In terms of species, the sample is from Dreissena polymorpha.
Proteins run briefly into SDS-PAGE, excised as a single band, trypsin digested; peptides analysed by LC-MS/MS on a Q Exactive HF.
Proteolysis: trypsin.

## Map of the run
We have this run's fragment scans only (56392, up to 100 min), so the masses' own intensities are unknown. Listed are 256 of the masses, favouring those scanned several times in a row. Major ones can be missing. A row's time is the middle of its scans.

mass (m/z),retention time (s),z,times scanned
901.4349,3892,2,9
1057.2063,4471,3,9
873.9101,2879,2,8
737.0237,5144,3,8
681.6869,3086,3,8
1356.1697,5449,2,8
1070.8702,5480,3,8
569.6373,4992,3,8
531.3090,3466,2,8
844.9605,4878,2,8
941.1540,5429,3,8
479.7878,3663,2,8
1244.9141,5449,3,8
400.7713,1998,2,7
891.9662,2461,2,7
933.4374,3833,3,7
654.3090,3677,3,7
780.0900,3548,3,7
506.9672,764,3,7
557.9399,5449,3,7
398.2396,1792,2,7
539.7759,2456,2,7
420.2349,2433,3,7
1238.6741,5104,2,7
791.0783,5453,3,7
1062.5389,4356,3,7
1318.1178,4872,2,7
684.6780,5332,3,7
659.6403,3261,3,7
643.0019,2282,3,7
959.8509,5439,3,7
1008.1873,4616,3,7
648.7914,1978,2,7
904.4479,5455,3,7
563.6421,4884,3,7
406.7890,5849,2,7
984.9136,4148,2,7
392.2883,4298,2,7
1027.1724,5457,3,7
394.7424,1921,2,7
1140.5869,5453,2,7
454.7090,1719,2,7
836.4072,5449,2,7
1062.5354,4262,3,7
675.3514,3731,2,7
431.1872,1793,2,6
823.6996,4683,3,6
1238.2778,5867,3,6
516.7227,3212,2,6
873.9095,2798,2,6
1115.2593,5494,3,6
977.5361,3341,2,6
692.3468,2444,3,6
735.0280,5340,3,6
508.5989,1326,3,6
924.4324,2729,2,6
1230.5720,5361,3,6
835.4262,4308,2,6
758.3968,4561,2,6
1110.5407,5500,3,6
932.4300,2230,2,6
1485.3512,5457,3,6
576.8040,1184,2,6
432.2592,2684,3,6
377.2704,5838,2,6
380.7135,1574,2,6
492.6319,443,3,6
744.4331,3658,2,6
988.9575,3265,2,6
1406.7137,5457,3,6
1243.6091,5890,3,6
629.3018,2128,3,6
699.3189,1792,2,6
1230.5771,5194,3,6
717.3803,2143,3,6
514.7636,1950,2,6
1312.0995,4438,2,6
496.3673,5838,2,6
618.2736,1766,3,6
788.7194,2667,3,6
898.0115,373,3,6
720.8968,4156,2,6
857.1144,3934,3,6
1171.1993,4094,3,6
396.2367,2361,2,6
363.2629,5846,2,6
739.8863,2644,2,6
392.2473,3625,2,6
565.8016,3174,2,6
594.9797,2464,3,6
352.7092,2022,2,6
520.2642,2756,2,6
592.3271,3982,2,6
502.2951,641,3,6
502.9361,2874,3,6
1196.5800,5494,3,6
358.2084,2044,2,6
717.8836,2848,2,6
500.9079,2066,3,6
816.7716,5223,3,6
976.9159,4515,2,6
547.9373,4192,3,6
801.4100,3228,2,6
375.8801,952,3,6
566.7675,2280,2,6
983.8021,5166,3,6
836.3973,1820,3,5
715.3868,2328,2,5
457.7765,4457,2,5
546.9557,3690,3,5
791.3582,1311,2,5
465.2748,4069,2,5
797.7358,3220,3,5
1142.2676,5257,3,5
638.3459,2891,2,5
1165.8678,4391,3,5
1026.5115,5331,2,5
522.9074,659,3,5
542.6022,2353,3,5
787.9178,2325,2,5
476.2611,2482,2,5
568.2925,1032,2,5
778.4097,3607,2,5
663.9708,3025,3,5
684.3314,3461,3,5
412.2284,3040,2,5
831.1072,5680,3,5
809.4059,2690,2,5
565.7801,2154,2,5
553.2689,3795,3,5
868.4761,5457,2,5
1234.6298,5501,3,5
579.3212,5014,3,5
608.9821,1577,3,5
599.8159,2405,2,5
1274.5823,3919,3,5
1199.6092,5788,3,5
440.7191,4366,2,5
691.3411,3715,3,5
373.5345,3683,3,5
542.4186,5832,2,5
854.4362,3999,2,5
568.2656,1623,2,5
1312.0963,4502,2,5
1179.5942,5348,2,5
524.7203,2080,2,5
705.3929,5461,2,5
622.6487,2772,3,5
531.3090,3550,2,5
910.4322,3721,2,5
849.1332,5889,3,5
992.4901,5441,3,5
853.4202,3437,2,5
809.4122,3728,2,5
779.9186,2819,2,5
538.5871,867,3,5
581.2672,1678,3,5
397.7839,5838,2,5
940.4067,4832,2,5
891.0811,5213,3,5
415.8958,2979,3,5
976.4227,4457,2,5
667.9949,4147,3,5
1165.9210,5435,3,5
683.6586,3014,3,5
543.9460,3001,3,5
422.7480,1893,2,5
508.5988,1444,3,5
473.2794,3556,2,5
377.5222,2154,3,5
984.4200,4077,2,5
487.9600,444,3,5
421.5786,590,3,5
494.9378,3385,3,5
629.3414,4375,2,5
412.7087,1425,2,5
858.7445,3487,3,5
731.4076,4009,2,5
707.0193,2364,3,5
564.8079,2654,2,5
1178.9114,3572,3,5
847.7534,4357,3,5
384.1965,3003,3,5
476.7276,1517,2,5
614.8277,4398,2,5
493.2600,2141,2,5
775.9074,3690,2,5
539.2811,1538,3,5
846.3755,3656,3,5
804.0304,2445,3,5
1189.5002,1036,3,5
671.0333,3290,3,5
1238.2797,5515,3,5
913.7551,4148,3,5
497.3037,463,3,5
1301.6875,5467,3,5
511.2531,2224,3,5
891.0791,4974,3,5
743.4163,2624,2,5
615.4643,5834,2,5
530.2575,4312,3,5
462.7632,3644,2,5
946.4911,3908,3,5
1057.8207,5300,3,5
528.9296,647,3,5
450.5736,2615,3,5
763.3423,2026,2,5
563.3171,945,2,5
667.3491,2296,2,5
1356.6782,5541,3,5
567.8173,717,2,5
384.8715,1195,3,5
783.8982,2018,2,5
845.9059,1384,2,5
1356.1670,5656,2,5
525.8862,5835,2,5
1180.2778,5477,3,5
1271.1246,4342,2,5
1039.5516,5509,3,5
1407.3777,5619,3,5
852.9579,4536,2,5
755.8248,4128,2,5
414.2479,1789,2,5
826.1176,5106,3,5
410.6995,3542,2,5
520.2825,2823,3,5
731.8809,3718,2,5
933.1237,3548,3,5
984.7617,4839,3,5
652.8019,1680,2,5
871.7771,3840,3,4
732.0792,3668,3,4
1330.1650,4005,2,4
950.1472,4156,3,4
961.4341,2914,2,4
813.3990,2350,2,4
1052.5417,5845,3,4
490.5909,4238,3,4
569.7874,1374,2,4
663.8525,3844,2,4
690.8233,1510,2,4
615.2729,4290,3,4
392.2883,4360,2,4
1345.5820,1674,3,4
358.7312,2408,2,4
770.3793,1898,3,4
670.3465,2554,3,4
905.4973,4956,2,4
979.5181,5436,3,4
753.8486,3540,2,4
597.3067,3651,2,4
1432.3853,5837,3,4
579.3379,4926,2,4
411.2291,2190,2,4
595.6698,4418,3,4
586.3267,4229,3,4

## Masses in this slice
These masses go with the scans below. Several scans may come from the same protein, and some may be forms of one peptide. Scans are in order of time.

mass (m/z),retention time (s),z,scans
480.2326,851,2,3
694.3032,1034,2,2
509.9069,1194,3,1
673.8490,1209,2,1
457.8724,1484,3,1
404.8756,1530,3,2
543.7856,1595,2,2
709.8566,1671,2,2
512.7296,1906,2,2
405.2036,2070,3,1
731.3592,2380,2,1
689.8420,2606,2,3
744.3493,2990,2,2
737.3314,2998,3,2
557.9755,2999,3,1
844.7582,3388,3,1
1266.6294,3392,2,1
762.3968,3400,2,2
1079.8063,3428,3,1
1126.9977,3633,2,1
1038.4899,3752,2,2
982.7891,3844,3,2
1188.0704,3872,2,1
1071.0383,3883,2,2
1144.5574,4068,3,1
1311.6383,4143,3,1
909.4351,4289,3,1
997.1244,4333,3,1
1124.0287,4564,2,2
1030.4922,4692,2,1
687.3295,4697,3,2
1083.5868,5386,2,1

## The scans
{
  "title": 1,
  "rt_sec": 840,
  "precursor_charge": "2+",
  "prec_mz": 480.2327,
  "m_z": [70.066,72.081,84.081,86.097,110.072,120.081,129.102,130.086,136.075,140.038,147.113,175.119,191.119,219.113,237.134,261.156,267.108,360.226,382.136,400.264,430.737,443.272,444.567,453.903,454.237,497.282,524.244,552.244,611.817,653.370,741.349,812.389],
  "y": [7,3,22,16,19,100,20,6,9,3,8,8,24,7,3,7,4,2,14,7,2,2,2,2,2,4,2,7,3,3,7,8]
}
Likeliest peptide: FADEHVNK
Reliability: near certain
Peak annotations: 147.113 y1, 261.156 y2, 360.226 y3, 497.282 y4, 741.349 y6, 812.389 y7, 219.113 b2, 129.102 y1-H2O, 130.086 y1-NH3, 191.119 a2, 237.134 internal HV, 267.108 internal EH, 382.136 internal DEH, 72.081 imm V, 84.081 imm K-NH3, 110.072 imm H, 120.081 imm F

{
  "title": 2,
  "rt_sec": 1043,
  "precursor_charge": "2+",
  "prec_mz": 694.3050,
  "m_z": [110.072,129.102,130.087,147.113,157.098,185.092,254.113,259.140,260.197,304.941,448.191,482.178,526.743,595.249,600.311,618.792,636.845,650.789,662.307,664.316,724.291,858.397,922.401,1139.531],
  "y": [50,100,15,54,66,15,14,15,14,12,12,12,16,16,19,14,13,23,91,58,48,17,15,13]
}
Likeliest peptide: SPSGHEEPC[Carbamidomethyl]M[Oxidation]LK
Reliability: near certain
Peak annotations: 147.113 y1, 260.197 y2, 664.316 y5, 922.401 y7, 650.789 y11++, 185.092 b2, 595.249 b6, 724.291 b7, 129.102 y1-H2O, 130.087 y1-NH3, 618.792 y11-CH4SO++, 254.113 b3-H2O, 448.191 b5-H2O, 157.098 a2, 662.307 precursor-CH4SO++, 110.072 imm H

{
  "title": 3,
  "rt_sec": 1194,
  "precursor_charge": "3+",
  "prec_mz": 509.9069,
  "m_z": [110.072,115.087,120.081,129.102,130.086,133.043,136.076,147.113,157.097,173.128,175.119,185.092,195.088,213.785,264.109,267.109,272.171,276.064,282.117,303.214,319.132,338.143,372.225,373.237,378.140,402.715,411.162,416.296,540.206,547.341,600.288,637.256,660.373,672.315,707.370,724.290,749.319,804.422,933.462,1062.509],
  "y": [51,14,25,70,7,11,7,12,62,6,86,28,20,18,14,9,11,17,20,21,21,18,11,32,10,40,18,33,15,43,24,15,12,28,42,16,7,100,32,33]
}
Against scan 2, the neutral mass is about 140.10 Da heavier. Recurring here: scan 2's b2 and b7. Shifted by that mass: scan 2's y5 to 804.422 (y6 here), y7 to 1062.509 (y8 here).
Likeliest peptide: SPSGHEEPC[Carbamidomethyl]MLKR
Reliability: near certain
Peak annotations: 175.119 y1, 303.214 y2, 416.296 y3, 547.341 y4, 707.370 y5, 804.422 y6, 402.715 y6++, 933.462 y7, 1062.509 y8, 600.288 y9++, 672.315 y11++, 185.092 b2, 724.290 b7, 157.097 a2, 195.088 internal GH, 267.109 internal HE, 411.162 internal SGHE, 637.256 internal PSGHEE, 110.072 imm H, 133.043 imm C(cam)

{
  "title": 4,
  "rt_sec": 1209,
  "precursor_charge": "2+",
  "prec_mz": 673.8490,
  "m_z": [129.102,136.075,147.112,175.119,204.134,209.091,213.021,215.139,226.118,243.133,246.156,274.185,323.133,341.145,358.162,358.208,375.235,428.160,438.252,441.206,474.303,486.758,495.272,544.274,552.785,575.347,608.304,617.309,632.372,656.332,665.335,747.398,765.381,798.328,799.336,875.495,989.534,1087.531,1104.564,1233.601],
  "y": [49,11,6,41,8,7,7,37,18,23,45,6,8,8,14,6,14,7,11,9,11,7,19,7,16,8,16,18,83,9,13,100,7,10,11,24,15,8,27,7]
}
Likeliest peptide: IEDNKDGTVTVR
Reliability: near certain
Peak annotations: 175.119 y1, 274.185 y2, 375.235 y3, 474.303 y4, 575.347 y5, 632.372 y6, 747.398 y7, 875.495 y8, 438.252 y8++, 989.534 y9, 495.272 y9++, 1104.564 y10, 552.785 y10++, 1233.601 y11, 617.309 y11++, 243.133 b2, 358.162 b3, 358.208 y3-NH3, 486.758 y9-NH3++, 1087.531 y10-NH3, 544.274 y10-NH3++, 608.304 y11-H2O++, 215.139 a2, 665.335 precursor-NH3++

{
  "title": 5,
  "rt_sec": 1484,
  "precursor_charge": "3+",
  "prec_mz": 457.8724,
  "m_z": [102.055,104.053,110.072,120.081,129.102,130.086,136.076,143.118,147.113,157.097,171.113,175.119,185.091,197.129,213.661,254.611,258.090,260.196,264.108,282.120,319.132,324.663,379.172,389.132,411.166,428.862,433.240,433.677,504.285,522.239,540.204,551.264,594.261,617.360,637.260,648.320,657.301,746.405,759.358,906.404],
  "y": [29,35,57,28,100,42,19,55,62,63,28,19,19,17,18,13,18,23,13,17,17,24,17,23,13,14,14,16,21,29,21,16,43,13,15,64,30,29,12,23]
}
Against scan 2, the neutral mass is about 16.00 Da lighter. Recurring here: scan 2's b2, y1 and y2. Moved by the same mass: that scan's y5 to 648.320, y7 to 906.404.
Likeliest peptide: SPSGHEEPC[Carbamidomethyl]MLK
Reliability: near certain
Peak annotations: 147.113 y1, 260.196 y2, 551.264 y4, 648.320 y5, 324.663 y5++, 906.404 y7, 522.239 y8++, 594.261 y10++, 428.862 y11+++, 185.091 b2, 129.102 y1-H2O, 130.086 y1-NH3, 759.358 y6-H2O, 157.097 a2, 258.090 internal PC[Carbamidomethyl], 264.108 internal SGH-H2O, 282.120 internal SGH, 379.172 internal PSGH, 389.132 internal PC[Carbamidomethyl]M, 637.260 internal PSGHEE, 102.055 imm E, 104.053 imm M, 110.072 imm H

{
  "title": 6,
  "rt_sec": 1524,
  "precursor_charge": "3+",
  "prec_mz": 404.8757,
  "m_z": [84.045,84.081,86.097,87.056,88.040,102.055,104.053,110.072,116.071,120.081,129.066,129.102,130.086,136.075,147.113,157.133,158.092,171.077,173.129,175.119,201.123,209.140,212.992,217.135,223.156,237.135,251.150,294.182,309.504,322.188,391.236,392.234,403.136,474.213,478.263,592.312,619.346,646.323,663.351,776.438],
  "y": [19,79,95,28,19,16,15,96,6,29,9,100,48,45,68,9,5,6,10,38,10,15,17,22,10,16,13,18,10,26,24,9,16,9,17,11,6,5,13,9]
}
Likeliest peptide: NGQHIANSPFK
Reliability: near certain
Peak annotations: 147.113 y1, 294.182 y2, 391.236 y3, 478.263 y4, 592.312 y5, 663.351 y6, 776.438 y7, 129.102 y1-H2O, 130.086 y1-NH3, 646.323 y6-NH3, 87.056 a1, 223.156 internal HI-CO, 251.150 internal HI, 322.188 internal HIA, 84.045 imm Q-NH3, 84.081 imm K-NH3, 86.097 imm L/I, 110.072 imm H, 120.081 imm F

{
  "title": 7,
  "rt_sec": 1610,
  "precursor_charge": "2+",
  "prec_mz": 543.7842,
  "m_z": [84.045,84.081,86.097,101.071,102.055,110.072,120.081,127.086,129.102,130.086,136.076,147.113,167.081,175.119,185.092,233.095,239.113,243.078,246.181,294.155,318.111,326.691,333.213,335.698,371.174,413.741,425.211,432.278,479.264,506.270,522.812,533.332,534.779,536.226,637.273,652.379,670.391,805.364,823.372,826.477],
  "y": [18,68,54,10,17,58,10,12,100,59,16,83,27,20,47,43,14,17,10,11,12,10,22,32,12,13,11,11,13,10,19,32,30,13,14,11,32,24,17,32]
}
Likeliest peptide: EMGVHTVSVK
Reliability: near certain
Peak annotations: 147.113 y1, 246.181 y2, 333.213 y3, 432.278 y4, 533.332 y5, 670.391 y6, 335.698 y6++, 826.477 y8, 413.741 y8++, 479.264 y9++, 318.111 b3, 129.102 y1-H2O, 130.086 y1-NH3, 652.379 y6-H2O, 326.691 y6-H2O++, 243.078 b2-H2O, 536.226 b5-H2O, 637.273 b6-H2O, 823.372 b8-H2O, 102.055 a1, 233.095 a2, 534.779 precursor-H2O++, 239.113 internal HT, 294.155 internal GVH, 425.211 internal HTVS, 84.045 imm E-H2O, 84.081 imm K-NH3, 110.072 imm H

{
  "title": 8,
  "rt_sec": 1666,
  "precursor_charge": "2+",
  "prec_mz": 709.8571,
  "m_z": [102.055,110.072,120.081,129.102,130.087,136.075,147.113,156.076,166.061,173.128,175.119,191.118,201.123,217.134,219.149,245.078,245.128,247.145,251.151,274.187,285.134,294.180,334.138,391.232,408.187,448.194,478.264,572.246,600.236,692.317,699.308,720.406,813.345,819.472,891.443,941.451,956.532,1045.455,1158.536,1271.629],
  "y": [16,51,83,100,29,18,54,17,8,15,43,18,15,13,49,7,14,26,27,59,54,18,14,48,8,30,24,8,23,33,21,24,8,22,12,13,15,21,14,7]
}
Relative to scan 1, this peptide measures about 459.25 Da heavier. Recurring here: scan 1's y1. Moved by the same mass: scan 1's y2 to 720.406 (y6 here), y3 to 819.472 (y7 here), y4 to 956.532 (y8 here), y7 to 1271.629 (y11 here).
Likeliest peptide: FADEHVNKSPFK
Reliability: near certain
Peak annotations: 147.113 y1, 294.180 y2, 391.232 y3, 478.264 y4, 720.406 y6, 819.472 y7, 956.532 y8, 1271.629 y11, 334.138 b3, 600.236 b5, 699.308 b6, 813.345 b7, 941.451 b8, 129.102 y1-H2O, 130.087 y1-NH3, 191.118 a2, 572.246 a5, 217.134 internal PF-CO, 245.078 internal DE, 245.128 internal PF, 102.055 imm E, 110.072 imm H, 120.081 imm F

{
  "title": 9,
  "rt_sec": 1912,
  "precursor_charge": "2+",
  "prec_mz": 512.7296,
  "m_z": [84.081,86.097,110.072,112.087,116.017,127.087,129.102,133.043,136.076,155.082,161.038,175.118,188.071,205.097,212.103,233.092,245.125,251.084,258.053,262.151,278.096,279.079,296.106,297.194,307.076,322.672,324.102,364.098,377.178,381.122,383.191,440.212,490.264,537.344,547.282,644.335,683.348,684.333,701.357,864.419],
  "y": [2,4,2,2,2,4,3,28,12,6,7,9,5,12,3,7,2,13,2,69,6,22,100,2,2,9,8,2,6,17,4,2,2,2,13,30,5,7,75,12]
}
Likeliest peptide: C[Carbamidomethyl]YGPGLDSR
Reliability: near certain
Peak annotations: 175.118 y1, 262.151 y2, 377.178 y3, 490.264 y4, 547.282 y5, 644.335 y6, 322.672 y6++, 701.357 y7, 864.419 y8, 324.102 b2, 381.122 b3, 245.125 y2-NH3, 683.348 y7-H2O, 684.333 y7-NH3, 133.043 a1, 296.106 a2, 127.087 internal GP-CO, 155.082 internal GP, 212.103 internal GPG, 383.191 internal PGLD, 86.097 imm L/I, 112.087 imm R-NH3, 136.076 imm Y

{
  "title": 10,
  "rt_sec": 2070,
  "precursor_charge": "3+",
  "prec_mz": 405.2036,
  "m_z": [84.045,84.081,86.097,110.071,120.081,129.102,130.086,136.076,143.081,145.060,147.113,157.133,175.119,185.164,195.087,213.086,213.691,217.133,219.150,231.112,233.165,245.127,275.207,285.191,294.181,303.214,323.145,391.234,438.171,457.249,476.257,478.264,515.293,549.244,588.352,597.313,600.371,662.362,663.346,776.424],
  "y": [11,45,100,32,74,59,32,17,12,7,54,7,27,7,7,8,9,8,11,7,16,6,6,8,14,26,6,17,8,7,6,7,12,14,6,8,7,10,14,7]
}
Relative to scan 6, the neutral mass is about 0.98 Da heavier. Recurring here: that scan's y1, y2, y3, y4, y6 and y7.
Likeliest peptide: N[Deamidated]GQHIANSPFK
Reliability: very likely
Peak annotations: 147.113 y1, 294.181 y2, 391.234 y3, 478.264 y4, 663.346 y6, 776.424 y7, 457.249 y8++, 438.171 b4, 129.102 y1-H2O, 130.086 y1-NH3, 145.060 a2, 217.133 internal PF-CO, 245.127 internal PF, 323.145 internal GQH, 84.045 imm Q-NH3, 84.081 imm K-NH3, 86.097 imm L/I, 110.071 imm H, 120.081 imm F

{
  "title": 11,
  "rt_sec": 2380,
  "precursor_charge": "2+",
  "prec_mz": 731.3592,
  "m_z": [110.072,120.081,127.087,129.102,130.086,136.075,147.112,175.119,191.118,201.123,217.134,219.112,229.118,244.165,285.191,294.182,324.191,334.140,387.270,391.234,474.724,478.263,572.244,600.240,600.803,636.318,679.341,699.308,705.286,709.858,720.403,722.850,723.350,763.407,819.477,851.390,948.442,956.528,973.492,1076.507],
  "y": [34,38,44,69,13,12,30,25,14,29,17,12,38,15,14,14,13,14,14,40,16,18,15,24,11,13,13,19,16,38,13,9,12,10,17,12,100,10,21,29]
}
Likeliest peptide: FADEHVNK[Carbamyl]SPFK
Reliability: toss-up
Other contenders: [Carbamyl]-FADEHVNKSPFK (long shot)
Localization is not certain.
Peak annotations under the best match: 147.112 y1, 294.182 y2, 391.234 y3, 478.263 y4, 763.407 y6, 219.112 b2, 334.140 b3, 600.240 b5, 699.308 b6, 129.102 y1-H2O, 130.086 y1-NH3, 191.118 a2, 572.244 a5, 722.850 precursor-NH3++, 110.072 imm H, 120.081 imm F, 723.350 precursor-NH3++ 13C

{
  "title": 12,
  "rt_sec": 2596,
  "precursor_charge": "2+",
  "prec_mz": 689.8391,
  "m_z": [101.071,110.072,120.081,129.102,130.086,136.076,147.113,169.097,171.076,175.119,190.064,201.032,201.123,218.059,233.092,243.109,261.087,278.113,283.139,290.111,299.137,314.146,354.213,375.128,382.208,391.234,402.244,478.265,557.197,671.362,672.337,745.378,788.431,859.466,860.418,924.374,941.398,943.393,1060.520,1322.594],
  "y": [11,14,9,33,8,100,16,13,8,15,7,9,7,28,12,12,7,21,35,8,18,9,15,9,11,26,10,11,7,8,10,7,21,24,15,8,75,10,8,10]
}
Likeliest peptide: YNNQAVPNSPFK
Reliability: near certain
Peak annotations: 147.113 y1, 391.234 y3, 478.265 y4, 788.431 y7, 859.466 y8, 278.113 b2, 129.102 y1-H2O, 130.086 y1-NH3, 672.337 y6-NH3, 261.087 b2-NH3, 375.128 b3-NH3, 299.137 internal PNS, 314.146 internal NQA, 382.208 internal AVPN, 101.071 imm Q, 120.081 imm F, 136.076 imm Y

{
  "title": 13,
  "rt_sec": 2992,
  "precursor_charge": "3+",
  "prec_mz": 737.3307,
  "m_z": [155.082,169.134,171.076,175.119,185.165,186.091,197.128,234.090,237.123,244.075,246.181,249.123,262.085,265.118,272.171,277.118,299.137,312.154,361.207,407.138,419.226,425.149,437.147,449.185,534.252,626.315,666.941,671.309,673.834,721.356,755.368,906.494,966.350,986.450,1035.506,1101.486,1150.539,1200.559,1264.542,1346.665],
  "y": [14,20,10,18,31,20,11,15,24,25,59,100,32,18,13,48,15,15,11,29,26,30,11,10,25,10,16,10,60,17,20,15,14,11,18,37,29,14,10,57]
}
Likeliest peptide: FEC[Carbamidomethyl]TYYPVDEGKC[Carbamidomethyl]TVDVK
Reliability: near certain
Peak annotations: 246.181 y2, 361.207 y3, 721.356 y6, 1035.506 y9, 1150.539 y10, 1346.665 y12, 673.834 y12++, 755.368 y13++, 277.118 b2, 437.147 b3, 249.123 a2, 169.134 internal PV-CO, 197.128 internal PV, 234.090 internal C[Carbamidomethyl]T-CO, 237.123 internal TY-CO, 244.075 internal C[Carbamidomethyl]T-H2O, 262.085 internal C[Carbamidomethyl]T, 265.118 internal TY, 312.154 internal PVD, 407.138 internal C[Carbamidomethyl]TY-H2O, 425.149 internal C[Carbamidomethyl]TY, 626.315 internal PVDEGK

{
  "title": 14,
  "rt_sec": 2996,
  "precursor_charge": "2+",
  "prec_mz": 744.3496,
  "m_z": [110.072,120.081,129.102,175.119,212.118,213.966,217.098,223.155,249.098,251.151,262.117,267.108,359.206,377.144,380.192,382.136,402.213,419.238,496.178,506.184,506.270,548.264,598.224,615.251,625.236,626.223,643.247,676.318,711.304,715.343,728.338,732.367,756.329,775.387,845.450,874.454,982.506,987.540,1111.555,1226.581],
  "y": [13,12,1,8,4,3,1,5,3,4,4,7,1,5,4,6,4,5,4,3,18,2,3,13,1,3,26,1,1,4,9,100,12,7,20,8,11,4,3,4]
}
Likeliest peptide: FNDEHIPESPFR
Reliability: near certain
Peak annotations: 175.119 y1, 419.238 y3, 506.270 y4, 732.367 y6, 845.450 y7, 982.506 y8, 1111.555 y9, 1226.581 y10, 262.117 b2, 377.144 b3, 506.184 b4, 643.247 b5, 756.329 b6, 402.213 y3-NH3, 715.343 y6-NH3, 625.236 b5-H2O, 626.223 b5-NH3, 615.251 a5, 728.338 a6, 223.155 internal HI-CO, 249.098 internal EH-H2O, 251.151 internal HI, 267.108 internal EH, 380.192 internal EHI, 382.136 internal DEH, 496.178 internal NDEH, 110.072 imm H, 120.081 imm F

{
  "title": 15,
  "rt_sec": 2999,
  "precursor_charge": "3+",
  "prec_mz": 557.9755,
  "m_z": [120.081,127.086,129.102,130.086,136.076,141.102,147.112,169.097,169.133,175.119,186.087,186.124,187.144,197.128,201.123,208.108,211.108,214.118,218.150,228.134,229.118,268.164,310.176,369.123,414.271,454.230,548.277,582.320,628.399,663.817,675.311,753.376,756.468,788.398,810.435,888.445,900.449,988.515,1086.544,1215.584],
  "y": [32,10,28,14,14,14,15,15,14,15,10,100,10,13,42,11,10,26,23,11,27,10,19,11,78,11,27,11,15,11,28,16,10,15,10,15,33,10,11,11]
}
Likeliest peptide: C[Carbamidomethyl]KITDGLQQTIPVAK
Reliability: near certain
Peak annotations: 147.112 y1, 218.150 y2, 414.271 y4, 628.399 y6, 756.468 y7, 675.311 b6, 788.398 b7, 129.102 y1-H2O, 130.086 y1-NH3, 201.123 y2-NH3, 268.164 internal PVA

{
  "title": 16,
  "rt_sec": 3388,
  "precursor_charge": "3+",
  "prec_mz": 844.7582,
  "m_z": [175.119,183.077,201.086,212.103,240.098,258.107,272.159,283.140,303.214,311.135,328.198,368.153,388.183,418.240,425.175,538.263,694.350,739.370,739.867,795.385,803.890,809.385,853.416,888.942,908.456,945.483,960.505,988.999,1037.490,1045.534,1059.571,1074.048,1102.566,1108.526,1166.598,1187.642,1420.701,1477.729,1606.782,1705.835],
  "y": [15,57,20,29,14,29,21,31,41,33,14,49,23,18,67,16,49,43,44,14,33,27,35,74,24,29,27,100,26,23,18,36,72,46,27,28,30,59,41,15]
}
Likeliest peptide: EAGAGGLSIAVEGPSKAEVDFEDRK
Reliability: near certain
Peak annotations: 303.214 y2, 418.240 y3, 694.350 y5, 809.385 y6, 908.456 y7, 1037.490 y8, 1108.526 y9, 1420.701 y12, 1477.729 y13, 739.370 y13++, 1606.782 y14, 803.890 y14++, 1705.835 y15, 853.416 y15++, 888.942 y16++, 945.483 y17++, 988.999 y18++, 1045.534 y19++, 1074.048 y20++, 1102.566 y21++, 1166.598 y23++, 201.086 b2, 258.107 b3, 795.385 y14-NH3++, 183.077 b2-H2O, 240.098 b3-H2O, 311.135 b4-H2O, 368.153 b5-H2O, 425.175 b6-H2O, 538.263 b7-H2O, 739.867 b17-NH3++, 272.159 internal SIA

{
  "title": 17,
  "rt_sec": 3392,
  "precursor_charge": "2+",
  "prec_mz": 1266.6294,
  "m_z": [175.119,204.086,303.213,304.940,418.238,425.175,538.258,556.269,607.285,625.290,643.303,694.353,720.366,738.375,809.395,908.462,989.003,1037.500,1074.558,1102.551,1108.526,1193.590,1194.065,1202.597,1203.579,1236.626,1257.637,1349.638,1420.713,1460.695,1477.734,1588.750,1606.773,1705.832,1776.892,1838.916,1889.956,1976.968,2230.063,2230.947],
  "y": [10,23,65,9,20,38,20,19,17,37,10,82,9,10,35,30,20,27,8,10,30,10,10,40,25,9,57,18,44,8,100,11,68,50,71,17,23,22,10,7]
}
The same neutral mass as scan 16, at another charge and at about the same time. Recurring here: that scan's y8, y9, y12, y13, y14, y15, y18++ and y21++.
Likeliest peptide: EAGAGGLSIAVEGPSKAEVDFEDRK
Reliability: near certain
Peak annotations: 303.213 y2, 418.238 y3, 694.353 y5, 908.462 y7, 1037.500 y8, 1108.526 y9, 1236.626 y10, 1420.713 y12, 1477.734 y13, 1606.773 y14, 1705.832 y15, 1776.892 y16, 1889.956 y17, 1976.968 y18, 989.003 y18++, 1102.551 y21++, 556.269 b7, 643.303 b8, 1838.916 b20, 2230.063 b23, 1193.590 b24++, 1460.695 y13-NH3, 1588.750 y14-H2O, 425.175 b6-H2O, 538.258 b7-H2O, 625.290 b8-H2O, 738.375 b9-H2O, 1257.637 precursor-H2O++

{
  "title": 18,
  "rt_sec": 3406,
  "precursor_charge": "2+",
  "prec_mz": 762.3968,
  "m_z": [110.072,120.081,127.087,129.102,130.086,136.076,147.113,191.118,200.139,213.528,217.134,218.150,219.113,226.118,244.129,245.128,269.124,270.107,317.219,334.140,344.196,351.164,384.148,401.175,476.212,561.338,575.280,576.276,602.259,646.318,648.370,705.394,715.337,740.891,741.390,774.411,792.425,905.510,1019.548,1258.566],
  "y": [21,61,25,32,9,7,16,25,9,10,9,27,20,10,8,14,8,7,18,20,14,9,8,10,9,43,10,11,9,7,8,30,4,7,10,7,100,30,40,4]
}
Likeliest peptide: FADK[Carbamyl]NISGSPFVAK
Reliability: very likely
Peak annotations: 147.113 y1, 218.150 y2, 317.219 y3, 561.338 y5, 648.370 y6, 705.394 y7, 792.425 y8, 905.510 y9, 1019.548 y10, 219.113 b2, 334.140 b3, 129.102 y1-H2O, 130.086 y1-NH3, 200.139 y2-H2O, 344.196 y7-H2O++, 774.411 y8-H2O, 602.259 b5-NH3, 715.337 b6-NH3, 191.118 a2, 217.134 internal PF-CO, 245.128 internal PF, 401.175 internal DK[Carbamyl]N, 120.081 imm F

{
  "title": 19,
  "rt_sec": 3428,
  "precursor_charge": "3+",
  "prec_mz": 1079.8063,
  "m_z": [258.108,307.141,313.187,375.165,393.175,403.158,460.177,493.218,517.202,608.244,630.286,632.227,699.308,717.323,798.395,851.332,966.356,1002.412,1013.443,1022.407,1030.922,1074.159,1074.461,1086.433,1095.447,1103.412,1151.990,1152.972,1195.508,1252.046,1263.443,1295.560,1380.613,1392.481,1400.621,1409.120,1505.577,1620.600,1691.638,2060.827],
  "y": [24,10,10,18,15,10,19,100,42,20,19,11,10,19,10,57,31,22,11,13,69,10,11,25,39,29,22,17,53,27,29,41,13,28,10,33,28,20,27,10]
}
Likeliest peptide: EAGYGGLSLSIEGPSKADIEC[Carbamidomethyl]HDNEDGTC[Carbamidomethyl]R
Reliability: near certain
Peak annotations: 493.218 y4, 608.244 y5, 851.332 y7, 966.356 y8, 1103.412 y9, 1263.443 y10, 632.227 y10++, 1392.481 y11, 1505.577 y12, 1620.600 y13, 1691.638 y14, 1002.412 y17++, 2060.827 y18, 1030.922 y18++, 1095.447 y19++, 1151.990 y20++, 1195.508 y21++, 1252.046 y22++, 1295.560 y23++, 1380.613 y25++, 1409.120 y26++, 258.108 b3, 1022.407 y18-NH3++, 1086.433 y19-H2O++, 1400.621 y26-NH3++, 403.158 b4-H2O, 460.177 b5-H2O, 517.202 b6-H2O, 630.286 b7-H2O, 717.323 b8-H2O, 313.187 internal PSK

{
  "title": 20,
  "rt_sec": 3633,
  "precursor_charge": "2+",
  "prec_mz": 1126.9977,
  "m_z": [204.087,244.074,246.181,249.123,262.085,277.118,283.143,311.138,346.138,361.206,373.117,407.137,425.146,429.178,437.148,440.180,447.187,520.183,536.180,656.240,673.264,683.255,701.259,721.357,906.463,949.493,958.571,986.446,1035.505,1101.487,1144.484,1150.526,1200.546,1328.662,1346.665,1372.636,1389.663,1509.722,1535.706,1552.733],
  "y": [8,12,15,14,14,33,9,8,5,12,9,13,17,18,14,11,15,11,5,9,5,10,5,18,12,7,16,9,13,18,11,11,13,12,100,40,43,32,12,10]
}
Likeliest peptide: no reliable match

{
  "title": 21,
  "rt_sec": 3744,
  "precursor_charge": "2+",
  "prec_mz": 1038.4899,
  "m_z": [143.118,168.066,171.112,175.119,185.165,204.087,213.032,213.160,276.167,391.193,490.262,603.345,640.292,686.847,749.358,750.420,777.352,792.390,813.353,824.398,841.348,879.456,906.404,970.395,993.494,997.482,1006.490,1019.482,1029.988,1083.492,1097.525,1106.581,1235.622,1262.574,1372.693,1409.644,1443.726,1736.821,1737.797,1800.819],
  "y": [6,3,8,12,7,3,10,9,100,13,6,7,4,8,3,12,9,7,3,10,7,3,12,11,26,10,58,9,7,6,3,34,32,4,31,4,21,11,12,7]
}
Likeliest peptide: GLEEGM[Oxidation]AHEINEFIVDTR
Reliability: near certain
Peak annotations: 175.119 y1, 276.167 y2, 391.193 y3, 490.262 y4, 603.345 y5, 750.420 y6, 879.456 y7, 993.494 y8, 1106.581 y9, 1235.622 y10, 1372.693 y11, 686.847 y11++, 1443.726 y12, 824.398 y14++, 171.112 b2, 841.348 b8, 970.395 b9, 1083.492 b10, 1800.819 b16, 792.390 y14-CH4SO++, 640.292 b7-CH4SO, 777.352 b8-CH4SO, 1019.482 b10-CH4SO, 1736.821 b16-CH4SO, 143.118 a2, 813.353 a8, 1006.490 precursor-CH4SO++, 1029.988 precursor-NH3++, 185.165 internal IV-CO, 213.160 internal IV

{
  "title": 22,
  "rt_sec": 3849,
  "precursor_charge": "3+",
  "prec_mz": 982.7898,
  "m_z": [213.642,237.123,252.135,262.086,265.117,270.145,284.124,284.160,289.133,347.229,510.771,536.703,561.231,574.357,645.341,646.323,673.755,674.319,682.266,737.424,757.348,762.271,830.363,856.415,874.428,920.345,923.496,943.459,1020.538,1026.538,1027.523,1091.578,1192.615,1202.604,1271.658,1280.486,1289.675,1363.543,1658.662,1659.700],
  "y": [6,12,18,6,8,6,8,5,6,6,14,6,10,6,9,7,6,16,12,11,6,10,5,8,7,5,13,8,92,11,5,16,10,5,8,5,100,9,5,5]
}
Likeliest peptide: C[Carbamidomethyl]KDNEDGTC[Carbamidomethyl]TVTYLPTAPGEYNITVK
Reliability: very likely
Peak annotations: 347.229 y3, 574.357 y5, 737.424 y6, 923.496 y8, 1020.538 y9, 510.771 y9++, 1091.578 y10, 1192.615 y11, 1289.675 y12, 645.341 y12++, 289.133 b2, 762.271 b6, 920.345 b8, 1280.486 b11, 1271.658 y12-H2O, 1363.543 b12-H2O, 682.266 b12-H2O++, 237.123 internal TY-CO, 252.135 internal PTA-H2O, 262.086 internal TC[Carbamidomethyl], 265.117 internal TY, 270.145 internal PTA, 284.124 internal PGE, 561.231 internal PGEYN, 674.319 internal PGEYNI

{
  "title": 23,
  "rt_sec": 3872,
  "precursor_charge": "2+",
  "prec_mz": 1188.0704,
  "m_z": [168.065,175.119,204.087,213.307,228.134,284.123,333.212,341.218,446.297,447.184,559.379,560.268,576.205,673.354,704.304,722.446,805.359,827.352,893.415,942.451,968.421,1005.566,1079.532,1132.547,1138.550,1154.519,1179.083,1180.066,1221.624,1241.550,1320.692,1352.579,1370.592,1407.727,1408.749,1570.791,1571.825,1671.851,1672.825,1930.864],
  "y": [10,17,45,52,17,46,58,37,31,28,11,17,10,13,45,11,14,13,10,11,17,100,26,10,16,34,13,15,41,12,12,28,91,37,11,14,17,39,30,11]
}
Likeliest peptide: KDGSC[Carbamidomethyl]GVTYSVSEPGEYLISVK
Reliability: near certain
Peak annotations: 333.212 y3, 446.297 y4, 559.379 y5, 722.446 y6, 1005.566 y9, 1221.624 y11, 1320.692 y12, 1407.727 y13, 1570.791 y14, 1671.851 y15, 704.304 b7, 805.359 b8, 968.421 b9, 1154.519 b11, 1241.550 b12, 1370.592 b13, 827.352 b16++, 284.123 b3-NH3, 1352.579 b13-H2O, 1179.083 precursor-H2O++, 447.184 internal PGEY, 560.268 internal PGEYL, 673.354 internal PGEYLI

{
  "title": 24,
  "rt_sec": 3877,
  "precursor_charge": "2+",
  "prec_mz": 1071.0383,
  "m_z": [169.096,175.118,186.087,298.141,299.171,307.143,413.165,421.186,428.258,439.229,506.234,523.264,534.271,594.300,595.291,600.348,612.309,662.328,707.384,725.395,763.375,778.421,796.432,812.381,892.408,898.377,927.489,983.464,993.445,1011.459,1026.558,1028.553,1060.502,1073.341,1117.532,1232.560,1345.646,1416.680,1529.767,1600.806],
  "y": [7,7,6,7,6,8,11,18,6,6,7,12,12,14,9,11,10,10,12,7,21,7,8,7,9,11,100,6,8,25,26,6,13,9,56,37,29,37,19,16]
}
Likeliest peptide: GAGQGGLALAIDGPAETQINC[Carbamidomethyl]K
Reliability: near certain
Peak annotations: 307.143 y2, 421.186 y3, 534.271 y4, 662.328 y5, 763.375 y6, 1060.502 y9, 1117.532 y10, 1232.560 y11, 1345.646 y12, 1416.680 y13, 1529.767 y14, 1600.806 y15, 186.087 b3, 612.309 b8, 725.395 b9, 796.432 b10, 523.264 b7-H2O, 594.300 b8-H2O, 707.384 b9-H2O, 778.421 b10-H2O, 169.096 internal PA, 298.141 internal PAE, 299.171 internal GGLA

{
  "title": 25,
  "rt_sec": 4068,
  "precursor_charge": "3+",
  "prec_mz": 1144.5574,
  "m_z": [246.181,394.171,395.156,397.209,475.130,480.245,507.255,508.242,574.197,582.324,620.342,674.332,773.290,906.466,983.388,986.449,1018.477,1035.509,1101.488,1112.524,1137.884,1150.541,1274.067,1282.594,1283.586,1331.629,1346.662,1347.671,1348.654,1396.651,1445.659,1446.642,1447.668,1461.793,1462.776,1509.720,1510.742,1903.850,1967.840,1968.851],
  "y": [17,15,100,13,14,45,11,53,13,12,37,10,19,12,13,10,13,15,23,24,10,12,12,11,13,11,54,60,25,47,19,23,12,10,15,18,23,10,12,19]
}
Likeliest peptide: QPADIIPVAEGKFEC[Carbamidomethyl]TYYPVDEGKC[Carbamidomethyl]TVDVK via the M+3 peak
Reliability: toss-up
Peak annotations: 246.181 y2, 906.466 y8, 1035.509 y9, 1150.541 y10, 1346.662 y12, 1509.720 y13, 1018.477 y9-NH3, 394.171 b4-H2O, 395.156 b4-NH3, 507.255 b5-H2O, 508.242 b5-NH3, 620.342 b6-H2O, 1137.884 precursor-NH3+++, 397.209 internal PADI, 582.324 internal PVAEGK, 1347.671 y12 13C

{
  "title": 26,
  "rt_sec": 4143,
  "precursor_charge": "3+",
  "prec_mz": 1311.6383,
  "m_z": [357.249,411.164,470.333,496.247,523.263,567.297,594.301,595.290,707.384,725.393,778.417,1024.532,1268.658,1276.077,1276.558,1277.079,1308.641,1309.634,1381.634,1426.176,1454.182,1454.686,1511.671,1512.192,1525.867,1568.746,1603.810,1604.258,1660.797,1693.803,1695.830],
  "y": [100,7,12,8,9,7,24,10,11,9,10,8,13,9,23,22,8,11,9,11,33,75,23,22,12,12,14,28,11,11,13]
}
Likeliest peptide: GAGQGGLALAIDGPAETQIN[Deamidated]C[Carbamidomethyl]KDNRDGTC[Carbamidomethyl]EVEYIPIK via the M+1 peak
Reliability: toss-up
Other contenders: GAGQGGLALAIDGPAETQINC[Carbamidomethyl]KDN[Deamidated]RDGTC[Carbamidomethyl]EVEYIPIK via the M+1 peak (long shot); GAGQGGLALAIDGPAETQ[Deamidated]INC[Carbamidomethyl]KDNRDGTC[Carbamidomethyl]EVEYIPIK via the M+1 peak (long shot); GAGQGGLALAIDGPAETQINC[Carbamidomethyl]KDNRDGTC[Carbamidomethyl]EVEYIPIK via the M+2 peak (long shot)
The extra dalton could be deamidation or an isotope peak.
Peak annotations under the best match: 357.249 y3, 470.333 y4, 1308.641 y11, 1693.803 y14, 1426.176 y24++, 1454.686 y25++, 1512.192 y26++, 1568.746 y27++, 1604.258 y28++, 1660.797 y29++, 725.393 b9, 1024.532 b12, 411.164 b6-NH3, 523.263 b7-H2O, 594.301 b8-H2O, 595.290 b8-NH3, 707.384 b9-H2O, 778.417 b10-H2O, 1309.634 y11 13C

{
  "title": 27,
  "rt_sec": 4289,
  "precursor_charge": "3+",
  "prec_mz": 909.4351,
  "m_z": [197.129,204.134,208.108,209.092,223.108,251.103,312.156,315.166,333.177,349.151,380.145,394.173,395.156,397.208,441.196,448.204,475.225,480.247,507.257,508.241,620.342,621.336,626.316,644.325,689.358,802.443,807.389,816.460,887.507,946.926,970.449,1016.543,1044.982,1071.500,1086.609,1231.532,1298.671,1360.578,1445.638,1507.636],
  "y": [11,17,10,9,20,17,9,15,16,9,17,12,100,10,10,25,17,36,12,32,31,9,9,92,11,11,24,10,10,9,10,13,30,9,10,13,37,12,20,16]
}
Likeliest peptide: QPADIIPVAEGKFEC[Carbamidomethyl]TYYPVDEGK
Reliability: near certain
Peak annotations: 204.134 y2, 333.177 y3, 448.204 y4, 644.325 y6, 807.389 y7, 970.449 y8, 1071.500 y9, 1231.532 y10, 1360.578 y11, 1507.636 y12, 946.926 y16++, 1044.982 y18++, 315.166 y3-H2O, 626.316 y6-H2O, 208.108 b2-H2O, 209.092 b2-NH3, 394.173 b4-H2O, 395.156 b4-NH3, 507.257 b5-H2O, 508.241 b5-NH3, 620.342 b6-H2O, 816.460 b8-H2O, 887.507 b9-H2O, 1016.543 b10-H2O, 197.129 internal PV, 312.156 internal PVD, 397.208 internal PADI, 441.196 internal PVDE

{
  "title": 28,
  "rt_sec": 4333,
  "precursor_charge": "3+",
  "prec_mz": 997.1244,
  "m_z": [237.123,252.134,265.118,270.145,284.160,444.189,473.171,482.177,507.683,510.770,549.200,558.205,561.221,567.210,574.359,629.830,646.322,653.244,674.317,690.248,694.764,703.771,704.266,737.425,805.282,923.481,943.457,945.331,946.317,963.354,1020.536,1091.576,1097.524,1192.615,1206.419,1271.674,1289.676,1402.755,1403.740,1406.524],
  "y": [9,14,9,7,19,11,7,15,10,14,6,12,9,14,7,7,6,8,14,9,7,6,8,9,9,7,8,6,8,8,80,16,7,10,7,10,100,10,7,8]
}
Likeliest peptide: [Carbamyl]-C[Carbamidomethyl]KDNEDGTC[Carbamidomethyl]TVTYLPTAPGEYNITVK
Reliability: long shot
Other contenders: C[Carbamidomethyl]K[Carbamyl]DNEDGTC[Carbamidomethyl]TVTYLPTAPGEYNITVK (long shot)
Localization is not certain.
Peak annotations under the best match: 574.359 y5, 737.425 y6, 923.481 y8, 1020.536 y9, 510.770 y9++, 1091.576 y10, 1192.615 y11, 1289.676 y12, 1402.755 y13, 690.248 b5, 805.282 b6, 963.354 b8, 482.177 b8++, 1271.674 y12-H2O, 945.331 b8-H2O, 946.317 b8-NH3, 473.171 b8-H2O++, 1206.419 b10-H2O, 653.244 b11-H2O++, 1406.524 b12-H2O, 703.771 b12-H2O++, 704.266 b12-NH3++, 237.123 internal TY-CO, 252.134 internal PTA-H2O, 265.118 internal TY, 270.145 internal PTA, 674.317 internal PGEYNI

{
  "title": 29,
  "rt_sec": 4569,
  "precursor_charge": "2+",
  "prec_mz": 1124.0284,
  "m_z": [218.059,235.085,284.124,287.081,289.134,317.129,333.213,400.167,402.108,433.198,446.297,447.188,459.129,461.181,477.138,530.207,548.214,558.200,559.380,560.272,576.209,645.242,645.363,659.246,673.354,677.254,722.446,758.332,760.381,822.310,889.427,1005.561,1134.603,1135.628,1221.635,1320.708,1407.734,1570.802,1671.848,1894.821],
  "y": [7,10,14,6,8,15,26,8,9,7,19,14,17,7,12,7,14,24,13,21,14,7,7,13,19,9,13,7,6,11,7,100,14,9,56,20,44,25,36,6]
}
Against scan 23, this peptide measures about 128.08 Da lighter. Recurring here: that scan's y5, y6, y9, y11, y12, y13, y14 and y15. Shifted by that mass: that scan's b7 to 576.209 (b6 here).
Likeliest peptide: DGSC[Carbamidomethyl]GVTYSVSEPGEYLISVK
Reliability: near certain
Peak annotations: 333.213 y3, 446.297 y4, 559.380 y5, 722.446 y6, 1005.561 y9, 1134.603 y10, 1221.635 y11, 1320.708 y12, 1407.734 y13, 1570.802 y14, 1671.848 y15, 477.138 b5, 576.209 b6, 677.254 b7, 402.108 b4-H2O, 459.129 b5-H2O, 558.200 b6-H2O, 659.246 b7-H2O, 822.310 b8-H2O, 548.214 a6, 218.059 internal C[Carbamidomethyl]G, 284.124 internal EPG, 317.129 internal C[Carbamidomethyl]GV, 447.188 internal PGEY, 560.272 internal PGEYL, 673.354 internal PGEYLI

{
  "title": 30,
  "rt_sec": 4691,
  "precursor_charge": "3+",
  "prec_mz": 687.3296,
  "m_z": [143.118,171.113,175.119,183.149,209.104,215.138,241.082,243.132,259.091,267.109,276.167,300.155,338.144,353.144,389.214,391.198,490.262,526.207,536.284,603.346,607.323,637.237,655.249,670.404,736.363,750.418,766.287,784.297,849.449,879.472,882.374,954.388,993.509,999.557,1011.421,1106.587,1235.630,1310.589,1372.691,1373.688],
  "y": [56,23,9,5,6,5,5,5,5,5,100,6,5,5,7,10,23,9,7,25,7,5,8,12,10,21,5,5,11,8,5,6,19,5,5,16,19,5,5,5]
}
Relative to scan 21, this peptide measures about 16.00 Da lighter. Shared peaks include scan 21's y4, y5, y6, y7, y8, y9, y10 and y11. Moved by the same mass: scan 21's b9 to 954.388.
Likeliest peptide: GLEEGMAHEINEFIVDTR
Reliability: near certain
Peak annotations: 175.119 y1, 276.167 y2, 391.198 y3, 490.262 y4, 603.346 y5, 750.418 y6, 879.472 y7, 993.509 y8, 1106.587 y9, 1235.630 y10, 1372.691 y11, 171.113 b2, 300.155 b3, 954.388 b9, 1310.589 b12, 143.118 a2, 209.104 internal AH, 215.138 internal LE-CO, 241.082 internal EE-H2O, 243.132 internal LE, 259.091 internal EE, 267.109 internal HE, 1373.688 y11 13C
Likely interfering peptide: VKDVILESNPLLEAFGNAK [z=3] - 389.214 y4, 536.284 y5, 607.323 y6, 736.363 y7, 849.449 y8

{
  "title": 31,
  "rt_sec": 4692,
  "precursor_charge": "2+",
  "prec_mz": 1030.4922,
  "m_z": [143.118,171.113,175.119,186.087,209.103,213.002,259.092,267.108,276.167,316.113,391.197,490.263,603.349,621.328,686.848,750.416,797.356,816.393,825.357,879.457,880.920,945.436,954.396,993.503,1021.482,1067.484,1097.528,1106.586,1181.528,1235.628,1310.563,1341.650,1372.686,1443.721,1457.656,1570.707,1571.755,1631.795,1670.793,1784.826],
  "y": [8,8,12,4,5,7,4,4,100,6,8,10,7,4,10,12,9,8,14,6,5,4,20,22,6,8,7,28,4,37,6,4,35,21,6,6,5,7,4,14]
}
Same neutral mass as scan 30, at another charge and at about the same time. Recurring here: that scan's y4, y5, y6, y7, y8, y9, y10 and y11.
Likeliest peptide: GLEEGMAHEINEFIVDTR
Reliability: near certain
Peak annotations: 175.119 y1, 276.167 y2, 391.197 y3, 490.263 y4, 603.349 y5, 750.416 y6, 879.457 y7, 993.503 y8, 1106.586 y9, 1235.628 y10, 1372.686 y11, 686.848 y11++, 1443.721 y12, 1631.795 y14, 816.393 y14++, 880.920 y15++, 945.436 y16++, 171.113 b2, 825.357 b8, 954.396 b9, 1067.484 b10, 1181.528 b11, 1310.563 b12, 1784.826 b16, 143.118 a2, 1021.482 precursor-H2O++, 209.103 internal AH, 259.092 internal EE, 267.108 internal HE, 316.113 internal EEG

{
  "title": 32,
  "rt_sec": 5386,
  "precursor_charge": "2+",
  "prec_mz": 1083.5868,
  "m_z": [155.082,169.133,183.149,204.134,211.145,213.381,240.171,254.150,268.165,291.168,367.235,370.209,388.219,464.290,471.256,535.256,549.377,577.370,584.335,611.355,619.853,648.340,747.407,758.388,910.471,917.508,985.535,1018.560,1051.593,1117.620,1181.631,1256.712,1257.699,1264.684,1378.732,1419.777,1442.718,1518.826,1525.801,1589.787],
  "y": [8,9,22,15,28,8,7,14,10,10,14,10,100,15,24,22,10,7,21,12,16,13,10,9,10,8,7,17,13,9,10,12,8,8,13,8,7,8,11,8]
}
Likeliest peptide: IPVGPIFNFVTAYVIM[Oxidation]PSGK
Reliability: near certain
Peak annotations: 204.134 y2, 291.168 y3, 388.219 y4, 535.256 y5, 648.340 y6, 747.407 y7, 910.471 y8, 1181.631 y11, 1442.718 y13, 1589.787 y14, 211.145 b2, 367.235 b4, 464.290 b5, 577.370 b6, 985.535 b9, 1256.712 b12, 1419.777 b13, 1518.826 b14, 370.209 y4-H2O, 471.256 y5-CH4SO, 917.508 y9-CH4SO, 1018.560 y10-CH4SO, 1117.620 y11-CH4SO, 1378.732 y13-CH4SO, 1525.801 y14-CH4SO, 183.149 a2, 549.377 a6, 1051.593 precursor-CH4SO++, 155.082 internal GP, 254.150 internal PVG, 268.165 internal GPI, 611.355 internal PVGPIF

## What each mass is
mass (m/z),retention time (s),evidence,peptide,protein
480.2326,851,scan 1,FADEHVNK,Uncharacterized protein (A0A9D4JN80)
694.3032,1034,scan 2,SPSGHEEPC[Carbamidomethyl]M[Oxidation]LK,Uncharacterized protein (A0A9D4JN80)
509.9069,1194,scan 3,SPSGHEEPC[Carbamidomethyl]MLKR,Uncharacterized protein (A0A9D4JN80)
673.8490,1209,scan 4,IEDNKDGTVTVR,Uncharacterized protein (A0A9D4JN80)
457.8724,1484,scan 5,SPSGHEEPC[Carbamidomethyl]MLK,Uncharacterized protein (A0A9D4JN80)
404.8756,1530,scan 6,NGQHIANSPFK,Uncharacterized protein (A0A9D4JN80)
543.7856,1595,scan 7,EMGVHTVSVK,Uncharacterized protein (A0A9D4JN80)
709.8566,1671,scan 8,FADEHVNKSPFK,Uncharacterized protein (A0A9D4JN80)
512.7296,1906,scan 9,C[Carbamidomethyl]YGPGLDSR,Uncharacterized protein (A0A9D4JN80)
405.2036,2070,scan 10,N[Deamidated]GQHIANSPFK,Uncharacterized protein (A0A9D4JN80)
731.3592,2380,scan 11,FADEHVNK[Carbamyl]SPFK (site uncertain),Uncharacterized protein (A0A9D4JN80)
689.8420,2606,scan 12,YNNQAVPNSPFK,Uncharacterized protein (A0A9D4JN80)
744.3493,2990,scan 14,FNDEHIPESPFR,Uncharacterized protein (A0A9D4JN80)
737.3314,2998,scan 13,FEC[Carbamidomethyl]TYYPVDEGKC[Carbamidomethyl]TVDVK,Uncharacterized protein (A0A9D4JN80)
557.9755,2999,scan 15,C[Carbamidomethyl]KITDGLQQTIPVAK,Uncharacterized protein (A0A9D4JN80)
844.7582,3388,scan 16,EAGAGGLSIAVEGPSKAEVDFEDRK,Uncharacterized protein (A0A9D4JN80)
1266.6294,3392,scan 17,EAGAGGLSIAVEGPSKAEVDFEDRK,Uncharacterized protein (A0A9D4JN80)
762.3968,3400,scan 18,FADK[Carbamyl]NISGSPFVAK,Uncharacterized protein (A0A9D4JN80)
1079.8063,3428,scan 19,EAGYGGLSLSIEGPSKADIEC[Carbamidomethyl]HDNEDGTC[Carbamidomethyl]R,Uncharacterized protein (A0A9D4JN80)
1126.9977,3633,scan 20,unlabelled,-
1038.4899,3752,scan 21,GLEEGM[Oxidation]AHEINEFIVDTR,Uncharacterized protein (A0A9D4JN80)
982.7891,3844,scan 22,C[Carbamidomethyl]KDNEDGTC[Carbamidomethyl]TVTYLPTAPGEYNITVK,Uncharacterized protein (A0A9D4JN80)
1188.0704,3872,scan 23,KDGSC[Carbamidomethyl]GVTYSVSEPGEYLISVK,Uncharacterized protein (A0A9D4JN80)
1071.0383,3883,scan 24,GAGQGGLALAIDGPAETQINC[Carbamidomethyl]K,Uncharacterized protein (A0A9D4JN80)
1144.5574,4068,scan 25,QPADIIPVAEGKFEC[Carbamidomethyl]TYYPVDEGKC[Carbamidomethyl]TVDVK via the M+3 peak (uncertain),"Uncharacterized protein (A0A9D4JN80), if the peptide is right"
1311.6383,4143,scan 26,GAGQGGLALAIDGPAETQIN[Deamidated]C[Carbamidomethyl]KDNRDGTC[Carbamidomethyl]EVEYIPIK via the M+1 peak (uncertain),Uncharacterized protein (A0A9D4JN80)
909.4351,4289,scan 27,QPADIIPVAEGKFEC[Carbamidomethyl]TYYPVDEGK,Uncharacterized protein (A0A9D4JN80)
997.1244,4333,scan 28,[Carbamyl]-C[Carbamidomethyl]KDNEDGTC[Carbamidomethyl]TVTYLPTAPGEYNITVK (only a guess),"Uncharacterized protein (A0A9D4JN80), if the peptide is right"
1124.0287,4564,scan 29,DGSC[Carbamidomethyl]GVTYSVSEPGEYLISVK,Uncharacterized protein (A0A9D4JN80)
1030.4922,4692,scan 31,GLEEGMAHEINEFIVDTR,Uncharacterized protein (A0A9D4JN80)
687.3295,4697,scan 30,GLEEGMAHEINEFIVDTR,Uncharacterized protein (A0A9D4JN80)
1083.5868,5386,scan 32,IPVGPIFNFVTAYVIM[Oxidation]PSGK,Uncharacterized protein (A0A9D4JN80)

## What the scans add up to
- Scans 1, 2, 3, 4, 5, 6, 7, 8, 9, 10, 11, 12, 13, 14, 15, 16, 17, 18, 19, 21, 22, 23, 24, 26, 27, 29, 30, 31 and 32: 23 peptides of Uncharacterized protein (DPMN_118122, A0A9D4JN80). These scans cover residues 2611-2647, 2682-2690, 2724-2765, 2874-2888, 2990-3009, 3015-3026, 3107-3146, 3182-3194, 3219-3229, 3249-3296, 3313-3324, 3401-3410 and 3460-3517 of its 3838 residues. Scans 25 and 28 may belong here too.